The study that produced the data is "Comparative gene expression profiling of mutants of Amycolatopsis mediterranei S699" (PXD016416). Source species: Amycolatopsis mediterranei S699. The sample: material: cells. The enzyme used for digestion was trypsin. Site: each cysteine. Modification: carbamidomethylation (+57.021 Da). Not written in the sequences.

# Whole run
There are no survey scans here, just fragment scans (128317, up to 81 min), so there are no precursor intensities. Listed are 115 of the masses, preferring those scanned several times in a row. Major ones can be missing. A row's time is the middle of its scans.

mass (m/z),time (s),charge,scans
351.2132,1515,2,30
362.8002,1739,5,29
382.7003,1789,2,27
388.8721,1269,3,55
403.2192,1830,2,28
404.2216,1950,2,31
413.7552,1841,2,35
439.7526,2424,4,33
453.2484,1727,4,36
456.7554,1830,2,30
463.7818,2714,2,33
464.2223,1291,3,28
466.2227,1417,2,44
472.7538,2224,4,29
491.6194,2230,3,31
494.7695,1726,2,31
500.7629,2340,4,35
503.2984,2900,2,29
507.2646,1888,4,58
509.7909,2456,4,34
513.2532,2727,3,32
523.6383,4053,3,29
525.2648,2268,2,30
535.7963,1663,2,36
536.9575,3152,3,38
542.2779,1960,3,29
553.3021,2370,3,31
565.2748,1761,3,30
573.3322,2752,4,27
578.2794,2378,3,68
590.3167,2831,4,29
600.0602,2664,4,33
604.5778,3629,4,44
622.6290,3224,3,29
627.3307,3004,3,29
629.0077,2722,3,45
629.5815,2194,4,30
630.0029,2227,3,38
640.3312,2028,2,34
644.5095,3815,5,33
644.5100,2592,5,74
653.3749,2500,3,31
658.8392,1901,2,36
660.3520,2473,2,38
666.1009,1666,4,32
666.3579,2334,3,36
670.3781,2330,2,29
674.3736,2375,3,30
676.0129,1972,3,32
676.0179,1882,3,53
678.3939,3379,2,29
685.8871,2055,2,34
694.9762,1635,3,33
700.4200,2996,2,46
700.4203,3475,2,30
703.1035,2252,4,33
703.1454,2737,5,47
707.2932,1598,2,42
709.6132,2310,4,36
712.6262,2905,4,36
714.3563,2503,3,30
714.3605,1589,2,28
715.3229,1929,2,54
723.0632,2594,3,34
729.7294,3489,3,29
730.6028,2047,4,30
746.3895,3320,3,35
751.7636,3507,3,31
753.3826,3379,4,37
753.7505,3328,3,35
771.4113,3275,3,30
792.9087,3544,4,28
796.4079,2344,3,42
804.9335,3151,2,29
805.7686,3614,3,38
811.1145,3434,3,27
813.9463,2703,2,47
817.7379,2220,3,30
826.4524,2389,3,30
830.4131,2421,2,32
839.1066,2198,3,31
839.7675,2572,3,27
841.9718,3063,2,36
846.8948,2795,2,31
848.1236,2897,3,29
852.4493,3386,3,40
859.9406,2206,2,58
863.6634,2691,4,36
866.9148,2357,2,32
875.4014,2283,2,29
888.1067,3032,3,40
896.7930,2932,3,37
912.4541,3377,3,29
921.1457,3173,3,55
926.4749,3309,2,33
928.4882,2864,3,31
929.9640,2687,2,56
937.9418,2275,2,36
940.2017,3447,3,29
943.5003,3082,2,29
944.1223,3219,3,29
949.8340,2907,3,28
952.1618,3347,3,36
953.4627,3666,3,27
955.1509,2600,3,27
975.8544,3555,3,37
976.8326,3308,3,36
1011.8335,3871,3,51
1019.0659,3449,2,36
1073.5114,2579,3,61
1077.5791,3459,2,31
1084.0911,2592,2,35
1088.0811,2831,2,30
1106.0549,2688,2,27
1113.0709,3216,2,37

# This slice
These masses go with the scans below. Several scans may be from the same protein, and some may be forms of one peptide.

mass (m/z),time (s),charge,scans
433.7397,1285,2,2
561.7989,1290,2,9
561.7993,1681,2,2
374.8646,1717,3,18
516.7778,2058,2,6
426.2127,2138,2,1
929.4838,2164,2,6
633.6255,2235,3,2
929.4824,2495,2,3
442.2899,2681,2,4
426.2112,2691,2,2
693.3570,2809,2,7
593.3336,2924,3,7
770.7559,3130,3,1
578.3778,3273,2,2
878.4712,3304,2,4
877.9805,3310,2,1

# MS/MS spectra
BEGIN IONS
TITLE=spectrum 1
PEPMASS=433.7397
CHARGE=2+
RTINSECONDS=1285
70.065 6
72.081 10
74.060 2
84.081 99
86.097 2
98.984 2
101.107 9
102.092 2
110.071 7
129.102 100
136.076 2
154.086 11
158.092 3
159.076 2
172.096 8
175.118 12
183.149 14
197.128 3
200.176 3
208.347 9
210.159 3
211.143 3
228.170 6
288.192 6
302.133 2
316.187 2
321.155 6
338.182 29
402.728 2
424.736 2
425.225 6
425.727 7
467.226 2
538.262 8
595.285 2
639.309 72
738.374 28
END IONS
Interpretation: KVTAEYR (0.99)
Annotation:
ion	m/z
imm V	72.081
imm T	74.060
imm K-NH3	84.081
a1	101.107
imm Y	136.076
y1-NH3	158.092
y1	175.118
a2	200.176
b2-H2O	210.159
b2-NH3	211.143
b2	228.170
internal TAE	302.133
y2-NH3	321.155
y2	338.182
p-H2O²⁺	424.736
p-NH3²⁺	425.225
p-NH3²⁺ 13C	425.727
y3	467.226
y4	538.262
y5	639.309
y6	738.374

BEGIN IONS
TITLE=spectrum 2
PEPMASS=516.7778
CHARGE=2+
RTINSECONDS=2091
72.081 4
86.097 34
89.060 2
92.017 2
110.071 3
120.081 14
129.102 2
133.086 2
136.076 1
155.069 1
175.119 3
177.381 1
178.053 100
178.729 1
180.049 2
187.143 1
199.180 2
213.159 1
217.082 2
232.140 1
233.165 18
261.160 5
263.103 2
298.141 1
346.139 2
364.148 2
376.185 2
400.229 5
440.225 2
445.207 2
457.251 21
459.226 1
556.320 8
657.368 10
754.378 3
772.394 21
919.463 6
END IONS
Interpretation: IFDTVGPAGR (0.99)
Annotation:
ion	m/z
imm V	72.081
imm L/I	86.097
imm F	120.081
y1	175.119
internal DT	217.082
y2	232.140
a2	233.165
b2	261.160
internal FD	263.103
internal FDT-H2O	346.139
internal FDT	364.148
b3	376.185
y4	400.229
y5-NH3	440.225
y5	457.251
b4-H2O	459.226
y6	556.320
y7	657.368
y8-H2O	754.378
y8	772.394
y9	919.463

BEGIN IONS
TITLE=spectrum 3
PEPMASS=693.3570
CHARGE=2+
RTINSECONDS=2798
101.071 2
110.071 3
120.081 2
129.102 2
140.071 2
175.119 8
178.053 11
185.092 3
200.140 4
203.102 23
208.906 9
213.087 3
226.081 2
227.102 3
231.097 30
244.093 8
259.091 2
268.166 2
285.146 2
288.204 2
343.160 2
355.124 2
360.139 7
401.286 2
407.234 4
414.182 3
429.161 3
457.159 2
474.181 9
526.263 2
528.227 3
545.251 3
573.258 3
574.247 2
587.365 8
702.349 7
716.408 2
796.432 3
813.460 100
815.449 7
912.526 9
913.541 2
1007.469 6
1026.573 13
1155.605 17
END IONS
Interpretation: TEENVPEWLIR (0.99)
Annotation:
ion	m/z
y1	175.119
a2	203.102
b2-H2O	213.087
internal EN-H2O	226.081
internal PE	227.102
b2	231.097
internal EN	244.093
internal EE	259.091
y2	288.204
internal ENV	343.160
b3	360.139
y3	401.286
y6²⁺	407.234
b4-NH3	457.159
b4	474.181
internal PEWL	526.263
y4	587.365
y5	716.408
y6-NH3	796.432
y6	813.460
y7	912.526
y8	1026.573
y9	1155.605

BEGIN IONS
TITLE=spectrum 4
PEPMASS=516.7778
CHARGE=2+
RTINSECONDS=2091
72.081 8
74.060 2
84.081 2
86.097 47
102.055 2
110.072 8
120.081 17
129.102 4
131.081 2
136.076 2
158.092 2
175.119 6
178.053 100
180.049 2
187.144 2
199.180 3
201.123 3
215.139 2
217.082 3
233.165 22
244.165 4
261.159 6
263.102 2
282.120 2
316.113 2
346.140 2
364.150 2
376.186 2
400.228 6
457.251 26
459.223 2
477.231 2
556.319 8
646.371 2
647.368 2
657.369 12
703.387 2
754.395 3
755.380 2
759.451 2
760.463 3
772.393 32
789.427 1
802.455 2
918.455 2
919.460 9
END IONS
The same precursor as scan 2 and at about the same time. The peaks in common include scan 2's b3, y1, y4, y5, y6, y7, y8 and y9.
Interpretation: IFDTVGPAGR (0.99)
Annotation:
ion	m/z
imm V	72.081
imm T	74.060
imm L/I	86.097
imm F	120.081
y1-NH3	158.092
y1	175.119
internal TV	201.123
internal DT	217.082
a2	233.165
b2	261.159
internal FD	263.102
internal FDT-H2O	346.140
internal FDT	364.150
b3	376.186
y4	400.228
y5	457.251
b4-H2O	459.223
b4	477.231
y6	556.319
y7	657.369
y8	772.393
y9	919.460

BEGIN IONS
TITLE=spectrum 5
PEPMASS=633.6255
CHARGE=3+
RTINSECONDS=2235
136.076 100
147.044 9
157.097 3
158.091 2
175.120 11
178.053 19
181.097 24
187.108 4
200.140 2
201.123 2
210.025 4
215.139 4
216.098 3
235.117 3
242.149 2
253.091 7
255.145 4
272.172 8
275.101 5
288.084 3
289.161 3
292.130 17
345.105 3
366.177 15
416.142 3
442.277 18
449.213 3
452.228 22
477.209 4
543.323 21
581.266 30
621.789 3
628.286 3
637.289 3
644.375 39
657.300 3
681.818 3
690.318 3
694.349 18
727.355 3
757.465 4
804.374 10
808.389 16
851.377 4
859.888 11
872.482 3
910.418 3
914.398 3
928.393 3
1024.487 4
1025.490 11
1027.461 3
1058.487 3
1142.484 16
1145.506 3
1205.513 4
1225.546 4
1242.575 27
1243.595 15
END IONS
Interpretation: YQLDHPSSYNLEYNR (0.99)
Annotation:
ion	m/z
imm Y	136.076
y1-NH3	158.091
y1	175.120
internal HP	235.117
internal QL	242.149
internal DH	253.091
b2-NH3	275.101
y2	289.161
b2	292.130
internal LDH	366.177
y3	452.228
y4	581.266
y10²⁺	621.789
b5	657.300
y11-NH3²⁺	681.818
y11²⁺	690.318
y5	694.349
y13²⁺	804.374
y6	808.389
y14-NH3²⁺	859.888
b8-H2O	910.418
y8	1058.487
y9	1145.506
b10	1205.513
y10-NH3	1225.546
y10	1242.575

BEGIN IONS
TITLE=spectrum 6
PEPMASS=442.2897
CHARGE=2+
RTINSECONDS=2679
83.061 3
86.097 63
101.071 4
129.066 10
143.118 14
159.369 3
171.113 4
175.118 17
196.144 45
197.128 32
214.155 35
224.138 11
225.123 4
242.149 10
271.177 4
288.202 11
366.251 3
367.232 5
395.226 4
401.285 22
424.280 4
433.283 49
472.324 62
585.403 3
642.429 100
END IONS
Interpretation: QIGLALLR (0.99)
Annotation:
ion	m/z
imm L/I	86.097
a1	101.071
internal IG-CO	143.118
internal IG	171.113
y1	175.118
a2	214.155
b2-H2O	224.138
b2-NH3	225.123
b2	242.149
a3	271.177
y2	288.202
b4-NH3	395.226
y3	401.285
p-H2O²⁺	433.283
y4	472.324
y5	585.403
y6	642.429

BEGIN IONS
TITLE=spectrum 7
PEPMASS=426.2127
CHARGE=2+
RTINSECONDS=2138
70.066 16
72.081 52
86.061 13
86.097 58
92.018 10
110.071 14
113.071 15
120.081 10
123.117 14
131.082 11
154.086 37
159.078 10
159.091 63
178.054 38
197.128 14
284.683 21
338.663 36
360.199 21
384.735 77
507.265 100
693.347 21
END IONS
Interpretation: GTWFNAR (0.98)
Annotation:
ion	m/z
imm F	120.081
a2	131.082
b2	159.078
imm W	159.091
y5-NH3²⁺	338.663
y3	360.199
y4	507.265
y5	693.347

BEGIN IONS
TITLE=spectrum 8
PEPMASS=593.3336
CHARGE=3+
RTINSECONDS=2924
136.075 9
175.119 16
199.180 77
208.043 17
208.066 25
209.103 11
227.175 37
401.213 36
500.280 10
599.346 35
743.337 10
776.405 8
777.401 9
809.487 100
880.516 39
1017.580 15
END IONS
Interpretation: LLEYLEHAPLVVPER (0.99)
Annotation:
ion	m/z
imm Y	136.075
y1	175.119
a2	199.180
internal HA	209.103
b2	227.175
y3	401.213
y4	500.280
y5	599.346
y13²⁺	776.405
y7	809.487
y8	880.516
y9	1017.580

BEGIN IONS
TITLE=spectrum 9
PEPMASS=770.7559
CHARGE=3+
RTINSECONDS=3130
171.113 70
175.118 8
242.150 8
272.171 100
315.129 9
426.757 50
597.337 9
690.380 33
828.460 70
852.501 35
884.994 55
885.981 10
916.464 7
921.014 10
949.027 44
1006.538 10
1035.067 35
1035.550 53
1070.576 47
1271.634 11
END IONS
Interpretation: VAAGDGALLYAEVLDVRPVEPR (0.99)
Annotation:
ion	m/z
b2	171.113
y1	175.118
b3	242.150
y2	272.171
internal AAGD	315.129
y7²⁺	426.757
y5	597.337
y12²⁺	690.380
y14²⁺	828.460
y7	852.501
y15²⁺	884.994
y17²⁺	949.027
y18²⁺	1006.538
y19²⁺	1035.067
y20²⁺	1070.576

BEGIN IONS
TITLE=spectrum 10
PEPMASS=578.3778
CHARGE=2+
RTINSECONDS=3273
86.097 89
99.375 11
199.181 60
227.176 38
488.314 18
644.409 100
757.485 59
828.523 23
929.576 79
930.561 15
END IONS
Interpretation: LLTALGVLLSR (0.99)
Annotation:
ion	m/z
imm L/I	86.097
a2	199.181
b2	227.176
y4	488.314
y6	644.409
y7	757.485
y8	828.523
y9	929.576

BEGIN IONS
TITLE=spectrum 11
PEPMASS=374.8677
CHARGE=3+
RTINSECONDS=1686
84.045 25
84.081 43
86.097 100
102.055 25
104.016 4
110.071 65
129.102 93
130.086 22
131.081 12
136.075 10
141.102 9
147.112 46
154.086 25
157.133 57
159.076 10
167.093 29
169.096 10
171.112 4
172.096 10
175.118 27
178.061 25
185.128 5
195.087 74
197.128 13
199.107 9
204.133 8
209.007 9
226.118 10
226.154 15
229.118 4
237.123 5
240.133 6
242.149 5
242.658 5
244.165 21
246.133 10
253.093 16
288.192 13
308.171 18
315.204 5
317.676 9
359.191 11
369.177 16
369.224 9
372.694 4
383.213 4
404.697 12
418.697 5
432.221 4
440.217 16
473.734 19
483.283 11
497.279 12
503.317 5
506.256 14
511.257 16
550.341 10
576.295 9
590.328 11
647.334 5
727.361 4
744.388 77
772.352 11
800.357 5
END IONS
Interpretation: RPDAAEPAAPK (0.90)
Annotation:
ion	m/z
imm E-H2O	84.045
imm K-NH3	84.081
imm E	102.055
y1-H2O	129.102
y1-NH3	130.086
y1	147.112
y2-H2O	226.154
y5²⁺	242.149
y2	244.165
y3	315.204
b7²⁺	369.177
b8²⁺	404.697
b4	440.217
y5	483.283
b5	511.257

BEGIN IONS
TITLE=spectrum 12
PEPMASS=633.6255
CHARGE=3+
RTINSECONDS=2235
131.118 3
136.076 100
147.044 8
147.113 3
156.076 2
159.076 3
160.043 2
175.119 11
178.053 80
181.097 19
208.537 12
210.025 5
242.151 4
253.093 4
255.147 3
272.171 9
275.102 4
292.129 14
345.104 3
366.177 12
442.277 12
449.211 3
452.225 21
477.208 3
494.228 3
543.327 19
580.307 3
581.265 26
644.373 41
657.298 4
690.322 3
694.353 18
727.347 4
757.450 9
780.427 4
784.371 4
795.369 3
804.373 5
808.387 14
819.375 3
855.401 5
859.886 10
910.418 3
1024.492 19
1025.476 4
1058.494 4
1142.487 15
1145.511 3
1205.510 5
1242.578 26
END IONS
The same precursor as scan 5 and at about the same time. The peaks in common include scan 5's y4, y5, y6, y8, y9, y10, y11²⁺ and y13²⁺.
Interpretation: YQLDHPSSYNLEYNR (0.99)
Annotation:
ion	m/z
imm Y	136.076
y1	175.119
internal QL	242.151
internal DH	253.093
b2-NH3	275.102
b2	292.129
internal LDH	366.177
y3	452.225
y4	581.265
b5	657.298
y11²⁺	690.322
y5	694.353
y13-H2O²⁺	795.369
y13²⁺	804.373
y6	808.387
y14-NH3²⁺	859.886
b8-H2O	910.418
y8	1058.494
y9	1145.511
b10	1205.510
y10	1242.578

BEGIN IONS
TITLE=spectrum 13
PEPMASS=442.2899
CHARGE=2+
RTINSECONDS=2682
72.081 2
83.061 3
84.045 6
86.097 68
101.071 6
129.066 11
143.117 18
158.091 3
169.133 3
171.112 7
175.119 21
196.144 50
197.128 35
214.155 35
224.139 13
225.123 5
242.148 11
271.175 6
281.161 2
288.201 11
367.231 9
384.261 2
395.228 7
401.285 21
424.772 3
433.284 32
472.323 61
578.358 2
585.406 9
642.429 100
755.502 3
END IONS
The same precursor as scan 6 and at about the same time. The peaks in common include that scan's b2, y1, y2, y3, y4, y5 and y6.
Interpretation: QIGLALLR (0.99)
Annotation:
ion	m/z
imm Q-NH3	84.045
imm L/I	86.097
a1	101.071
internal IG-CO	143.117
y1-NH3	158.091
internal IG	171.112
y1	175.119
a2	214.155
b2-H2O	224.139
b2-NH3	225.123
b2	242.148
a3	271.175
b3-H2O	281.161
y2	288.201
y3-NH3	384.261
b4-NH3	395.228
y3	401.285
p-H2O²⁺	433.284
y4	472.323
b6-H2O	578.358
y5	585.406
y6	642.429
y7	755.502

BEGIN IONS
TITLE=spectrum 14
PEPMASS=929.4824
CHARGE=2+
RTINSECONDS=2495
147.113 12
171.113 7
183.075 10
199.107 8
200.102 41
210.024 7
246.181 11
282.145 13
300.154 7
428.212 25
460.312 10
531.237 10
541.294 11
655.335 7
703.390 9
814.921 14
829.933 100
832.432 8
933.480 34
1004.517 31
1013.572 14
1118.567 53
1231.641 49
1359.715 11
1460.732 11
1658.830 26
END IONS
Interpretation: AQPTTQLNATEQDTLVK (0.99)
Annotation:
ion	m/z
y1	147.113
internal PT-CO	171.113
b2-NH3	183.075
internal PT	199.107
b2	200.102
y2	246.181
internal PTT-H2O	282.145
internal PTT	300.154
internal QPTT	428.212
y4	460.312
internal PTTQL	541.294
internal PTTQLN	655.335
y6	703.390
y15²⁺	829.933
y7	832.432
y8	933.480
y9	1004.517
y10	1118.567
y11	1231.641
y12	1359.715
y13	1460.732
y15	1658.830

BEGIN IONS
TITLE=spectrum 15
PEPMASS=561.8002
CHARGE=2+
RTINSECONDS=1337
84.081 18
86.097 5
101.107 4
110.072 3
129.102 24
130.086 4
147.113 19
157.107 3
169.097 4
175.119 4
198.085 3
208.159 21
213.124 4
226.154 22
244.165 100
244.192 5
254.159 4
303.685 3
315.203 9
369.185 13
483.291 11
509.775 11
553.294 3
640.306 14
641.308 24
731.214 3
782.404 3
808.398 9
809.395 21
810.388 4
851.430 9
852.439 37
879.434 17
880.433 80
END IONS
The same neutral mass as scan 11, in a different charge state, but 6 min earlier. Shared peaks include that scan's y1, y2, y3 and y5.
Interpretation: RPDAAEPAAPK (0.99)
Annotation:
ion	m/z
imm K-NH3	84.081
imm K	101.107
y1-H2O	129.102
y1-NH3	130.086
y1	147.113
internal PA	169.097
y2-H2O	226.154
y2	244.165
b2	254.159
y3	315.203
b3	369.185
y5	483.291
p-NH3²⁺	553.294
b6	640.306
b8	808.398
y9-H2O	851.430
b9	879.434

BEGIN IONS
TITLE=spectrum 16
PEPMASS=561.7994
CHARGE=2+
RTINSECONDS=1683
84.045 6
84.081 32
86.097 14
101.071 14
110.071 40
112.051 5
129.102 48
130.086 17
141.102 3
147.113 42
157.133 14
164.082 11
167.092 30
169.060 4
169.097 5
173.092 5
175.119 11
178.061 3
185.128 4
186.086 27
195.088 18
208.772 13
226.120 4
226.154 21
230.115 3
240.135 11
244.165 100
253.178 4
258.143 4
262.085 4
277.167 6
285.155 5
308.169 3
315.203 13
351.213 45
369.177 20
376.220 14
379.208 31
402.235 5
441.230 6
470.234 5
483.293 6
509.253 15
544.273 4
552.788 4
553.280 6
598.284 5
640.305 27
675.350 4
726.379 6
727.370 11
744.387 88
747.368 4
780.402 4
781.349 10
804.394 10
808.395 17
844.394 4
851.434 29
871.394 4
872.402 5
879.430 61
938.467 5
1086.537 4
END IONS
Same precursor as scan 15, but 6 min later. Recurring here: that scan's b6, b8, b9, y1, y2, y3 and y5.
Interpretation: RPDAAEPAAPK (0.90)
Annotation:
ion	m/z
imm E-H2O	84.045
imm K-NH3	84.081
y1-H2O	129.102
y1-NH3	130.086
y1	147.113
y2-H2O	226.154
internal PAA	240.135
y2	244.165
y3	315.203
internal AAEP	369.177
y5	483.293
p-H2O²⁺	552.788
p-NH3²⁺	553.280
b6	640.305
a8	780.402
b8	808.395
a9	851.434
b9	879.430
Probable second peptide in the scan: ALGHPAAETQK/2 at m/z 561.80, with b2 185.128, y3 376.220, b4 379.208, y7 744.387, y9 938.467

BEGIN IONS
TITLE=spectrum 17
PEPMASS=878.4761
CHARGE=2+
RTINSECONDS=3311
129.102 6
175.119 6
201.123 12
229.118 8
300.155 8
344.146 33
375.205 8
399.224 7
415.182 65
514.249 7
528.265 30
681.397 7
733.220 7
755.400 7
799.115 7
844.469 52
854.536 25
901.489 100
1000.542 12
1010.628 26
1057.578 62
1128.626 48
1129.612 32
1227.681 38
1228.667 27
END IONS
Interpretation: DLDAIVAGVGPGPFTGLR with an M+1 precursor (0.99)
Annotation:
ion	m/z
y1	175.119
a2	201.123
b2	229.118
internal LDA	300.155
b3	344.146
internal DAIV	399.224
b4	415.182
b5	528.265
b8	755.400
y8	844.469
y9	901.489
y10	1000.542
y11	1057.578
y12	1128.626
y13	1227.681

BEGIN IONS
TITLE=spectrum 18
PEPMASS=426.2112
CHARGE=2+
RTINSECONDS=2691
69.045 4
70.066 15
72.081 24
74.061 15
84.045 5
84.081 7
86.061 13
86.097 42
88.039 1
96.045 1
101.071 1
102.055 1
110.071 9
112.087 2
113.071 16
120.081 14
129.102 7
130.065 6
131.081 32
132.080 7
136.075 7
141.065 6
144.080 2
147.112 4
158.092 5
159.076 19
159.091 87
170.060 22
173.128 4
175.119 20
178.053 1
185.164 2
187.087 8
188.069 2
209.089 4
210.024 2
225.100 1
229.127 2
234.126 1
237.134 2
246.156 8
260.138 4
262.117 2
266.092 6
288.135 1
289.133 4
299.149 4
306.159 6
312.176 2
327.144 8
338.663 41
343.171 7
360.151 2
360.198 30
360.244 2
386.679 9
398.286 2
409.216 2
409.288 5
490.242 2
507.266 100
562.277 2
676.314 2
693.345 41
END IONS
The same precursor as scan 7, but 9 min later. The peaks in common include scan 7's b2, y3, y4 and y5.
Interpretation: GTWFNAR (0.99)
Annotation:
ion	m/z
imm T	74.061
imm R-NH3	112.087
imm F	120.081
a2	131.081
b2-H2O	141.065
y1-NH3	158.092
b2	159.076
imm W	159.091
y1	175.119
y2-NH3	229.127
y2	246.156
internal TW-CO	260.138
internal FN	262.117
internal TW	288.135
b3-H2O	327.144
y5-NH3²⁺	338.663
y3-NH3	343.171
y3	360.198
y4-NH3	490.242
y4	507.266
y5-NH3	676.314
y5	693.345

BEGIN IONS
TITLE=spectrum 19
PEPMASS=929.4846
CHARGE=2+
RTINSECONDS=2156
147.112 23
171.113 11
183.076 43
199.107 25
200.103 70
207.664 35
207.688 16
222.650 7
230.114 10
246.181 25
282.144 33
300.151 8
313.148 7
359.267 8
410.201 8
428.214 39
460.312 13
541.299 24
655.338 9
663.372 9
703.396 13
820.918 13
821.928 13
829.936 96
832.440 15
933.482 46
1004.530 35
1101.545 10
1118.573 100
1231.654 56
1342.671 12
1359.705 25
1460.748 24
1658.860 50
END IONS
The same precursor as scan 14, but 6 min earlier. The peaks in common include scan 14's y8, y9, y10, y11, y12, y13, y15 and y15²⁺.
Interpretation: AQPTTQLNATEQDTLVK (0.99)
Annotation:
ion	m/z
y1	147.112
internal PT-CO	171.113
b2-NH3	183.076
internal PT	199.107
b2	200.103
internal TQ	230.114
y2	246.181
y3	359.267
internal QPTT	428.214
y4	460.312
internal PTTQL	541.299
internal PTTQLN	655.338
y6	703.396
y15-H2O²⁺	820.918
y15²⁺	829.936
y7	832.440
y8	933.482
y9	1004.530
y10-NH3	1101.545
y10	1118.573
y11	1231.654
y12-NH3	1342.671
y12	1359.705
y13	1460.748
y15	1658.860

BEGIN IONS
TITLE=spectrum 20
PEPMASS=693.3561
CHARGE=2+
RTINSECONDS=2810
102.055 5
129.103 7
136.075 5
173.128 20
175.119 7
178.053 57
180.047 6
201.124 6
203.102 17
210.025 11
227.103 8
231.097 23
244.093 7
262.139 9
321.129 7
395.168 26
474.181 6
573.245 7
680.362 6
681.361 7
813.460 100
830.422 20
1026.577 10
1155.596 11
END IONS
Same precursor as scan 3 and at about the same time. The peaks in common include that scan's b2, b4, y1, y6, y8 and y9.
Interpretation: TEENVPEWLIR (0.99)
Annotation:
ion	m/z
imm E	102.055
y1	175.119
a2	203.102
internal PE	227.103
b2	231.097
internal EN	244.093
b4	474.181
b5	573.245
y6	813.460
y8	1026.577
y9	1155.596

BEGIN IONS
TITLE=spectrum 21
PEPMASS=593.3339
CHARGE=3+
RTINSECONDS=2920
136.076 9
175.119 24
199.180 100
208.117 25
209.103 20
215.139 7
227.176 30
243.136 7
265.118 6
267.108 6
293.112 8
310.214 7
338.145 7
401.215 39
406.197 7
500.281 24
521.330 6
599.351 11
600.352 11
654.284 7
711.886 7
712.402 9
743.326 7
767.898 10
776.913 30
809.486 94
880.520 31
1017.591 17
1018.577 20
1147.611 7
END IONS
The same precursor as scan 8 and at about the same time. Shared peaks include that scan's b2, y1, y3, y4, y5, y7, y8 and y9.
Interpretation: LLEYLEHAPLVVPER (0.99)
Annotation:
ion	m/z
imm Y	136.076
y1	175.119
a2	199.180
internal HA	209.103
internal LE-CO	215.139
b2	227.176
internal LE	243.136
internal EY-CO	265.118
internal EH	267.108
internal EY	293.112
internal PLV	310.214
internal EHA	338.145
y3	401.215
internal LEY	406.197
y4	500.281
y5	599.351
y12²⁺	711.886
y13-NH3²⁺	767.898
y7	809.486
y8	880.520
y9	1017.591

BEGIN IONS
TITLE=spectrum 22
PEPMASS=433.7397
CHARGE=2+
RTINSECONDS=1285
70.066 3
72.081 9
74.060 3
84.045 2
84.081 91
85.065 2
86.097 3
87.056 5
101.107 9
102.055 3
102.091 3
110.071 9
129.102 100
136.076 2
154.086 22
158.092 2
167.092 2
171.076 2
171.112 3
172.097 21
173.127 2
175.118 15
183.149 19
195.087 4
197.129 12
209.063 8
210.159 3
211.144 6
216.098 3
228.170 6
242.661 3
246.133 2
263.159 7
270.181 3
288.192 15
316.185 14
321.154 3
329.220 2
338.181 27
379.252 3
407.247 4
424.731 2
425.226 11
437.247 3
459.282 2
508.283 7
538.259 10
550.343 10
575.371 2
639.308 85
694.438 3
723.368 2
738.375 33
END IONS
Same precursor as scan 1 and at about the same time. Shared peaks include that scan's b2, y1, y2, y4, y5 and y6.
Interpretation: KVTAEYR (0.99)
Annotation:
ion	m/z
imm V	72.081
imm T	74.060
imm E-H2O	84.045
imm K-NH3	84.081
a1	101.107
imm E	102.055
imm Y	136.076
y1-NH3	158.092
y1	175.118
b2-H2O	210.159
b2-NH3	211.144
b2	228.170
y2-NH3	321.154
b3	329.220
y2	338.181
p-H2O²⁺	424.731
p-NH3²⁺	425.226
y4	538.259
y5	639.308
y6	738.375

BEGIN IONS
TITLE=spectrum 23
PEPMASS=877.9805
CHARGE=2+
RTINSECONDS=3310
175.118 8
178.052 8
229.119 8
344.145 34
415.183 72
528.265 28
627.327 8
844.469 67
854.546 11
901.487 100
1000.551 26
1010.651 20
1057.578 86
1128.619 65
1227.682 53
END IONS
Interpretation: DLDAIVAGVGPGPFTGLR (0.90)
Annotation:
ion	m/z
y1	175.118
b2	229.119
b3	344.145
b4	415.183
b5	528.265
b6	627.327
y8	844.469
y9	901.487
y10	1000.551
y11	1057.578
y12	1128.619
y13	1227.682

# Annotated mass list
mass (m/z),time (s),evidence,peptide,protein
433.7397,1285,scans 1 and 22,KVTAEYR,TNT domain-containing protein (A0A9R0U693)
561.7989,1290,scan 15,RPDAAEPAAPK,"Peptidase M22, glycoprotease family protein (A0A9R0U655)"
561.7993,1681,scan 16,RPDAAEPAAPK,"Peptidase M22, glycoprotease family protein (A0A9R0U655)"
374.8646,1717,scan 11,RPDAAEPAAPK,"Peptidase M22, glycoprotease family protein (A0A9R0U655)"
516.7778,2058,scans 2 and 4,IFDTVGPAGR,TNT domain-containing protein (A0A9R0U693)
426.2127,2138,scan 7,GTWFNAR,TNT domain-containing protein (A0A9R0U693)
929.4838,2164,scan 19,AQPTTQLNATEQDTLVK,TNT domain-containing protein (A0A9R0U693)
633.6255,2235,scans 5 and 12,YQLDHPSSYNLEYNR,TNT domain-containing protein (A0A9R0U693)
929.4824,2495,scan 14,AQPTTQLNATEQDTLVK,TNT domain-containing protein (A0A9R0U693)
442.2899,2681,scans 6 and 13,QIGLALLR,TNT domain-containing protein (A0A9R0U693)
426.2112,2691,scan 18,GTWFNAR,TNT domain-containing protein (A0A9R0U693)
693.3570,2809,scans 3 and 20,TEENVPEWLIR,TNT domain-containing protein (A0A9R0U693)
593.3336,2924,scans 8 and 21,LLEYLEHAPLVVPER,TNT domain-containing protein (A0A9R0U693)
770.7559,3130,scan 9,VAAGDGALLYAEVLDVRPVEPR,"Peptidase M22, glycoprotease family protein (A0A9R0U655)"
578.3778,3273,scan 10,LLTALGVLLSR,TetR family transcriptional regulator (A0A9R0UA12)
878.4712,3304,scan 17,DLDAIVAGVGPGPFTGLR with an M+1 precursor,"Peptidase M22, glycoprotease family protein (A0A9R0U655)"
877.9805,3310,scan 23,DLDAIVAGVGPGPFTGLR,"Peptidase M22, glycoprotease family protein (A0A9R0U655)"

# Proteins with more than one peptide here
- Scans 1, 2, 3, 4, 5, 6, 7, 8, 12, 13, 14, 18, 19, 20, 21 and 22: 8 peptides of TNT domain-containing protein (RAM_04180, A0A9R0U693). These scans cover residues 4-28, 36-42, 87-108, 132-142, 161-170 and 186-200 of its 1006 residues.
- Scans 9, 11, 15, 16, 17 and 23: 3 peptides of Peptidase M22, glycoprotease family protein (RAM_03810, A0A9R0U655). These scans cover residues 59-76, 153-174 and 205-215 of its 220 residues.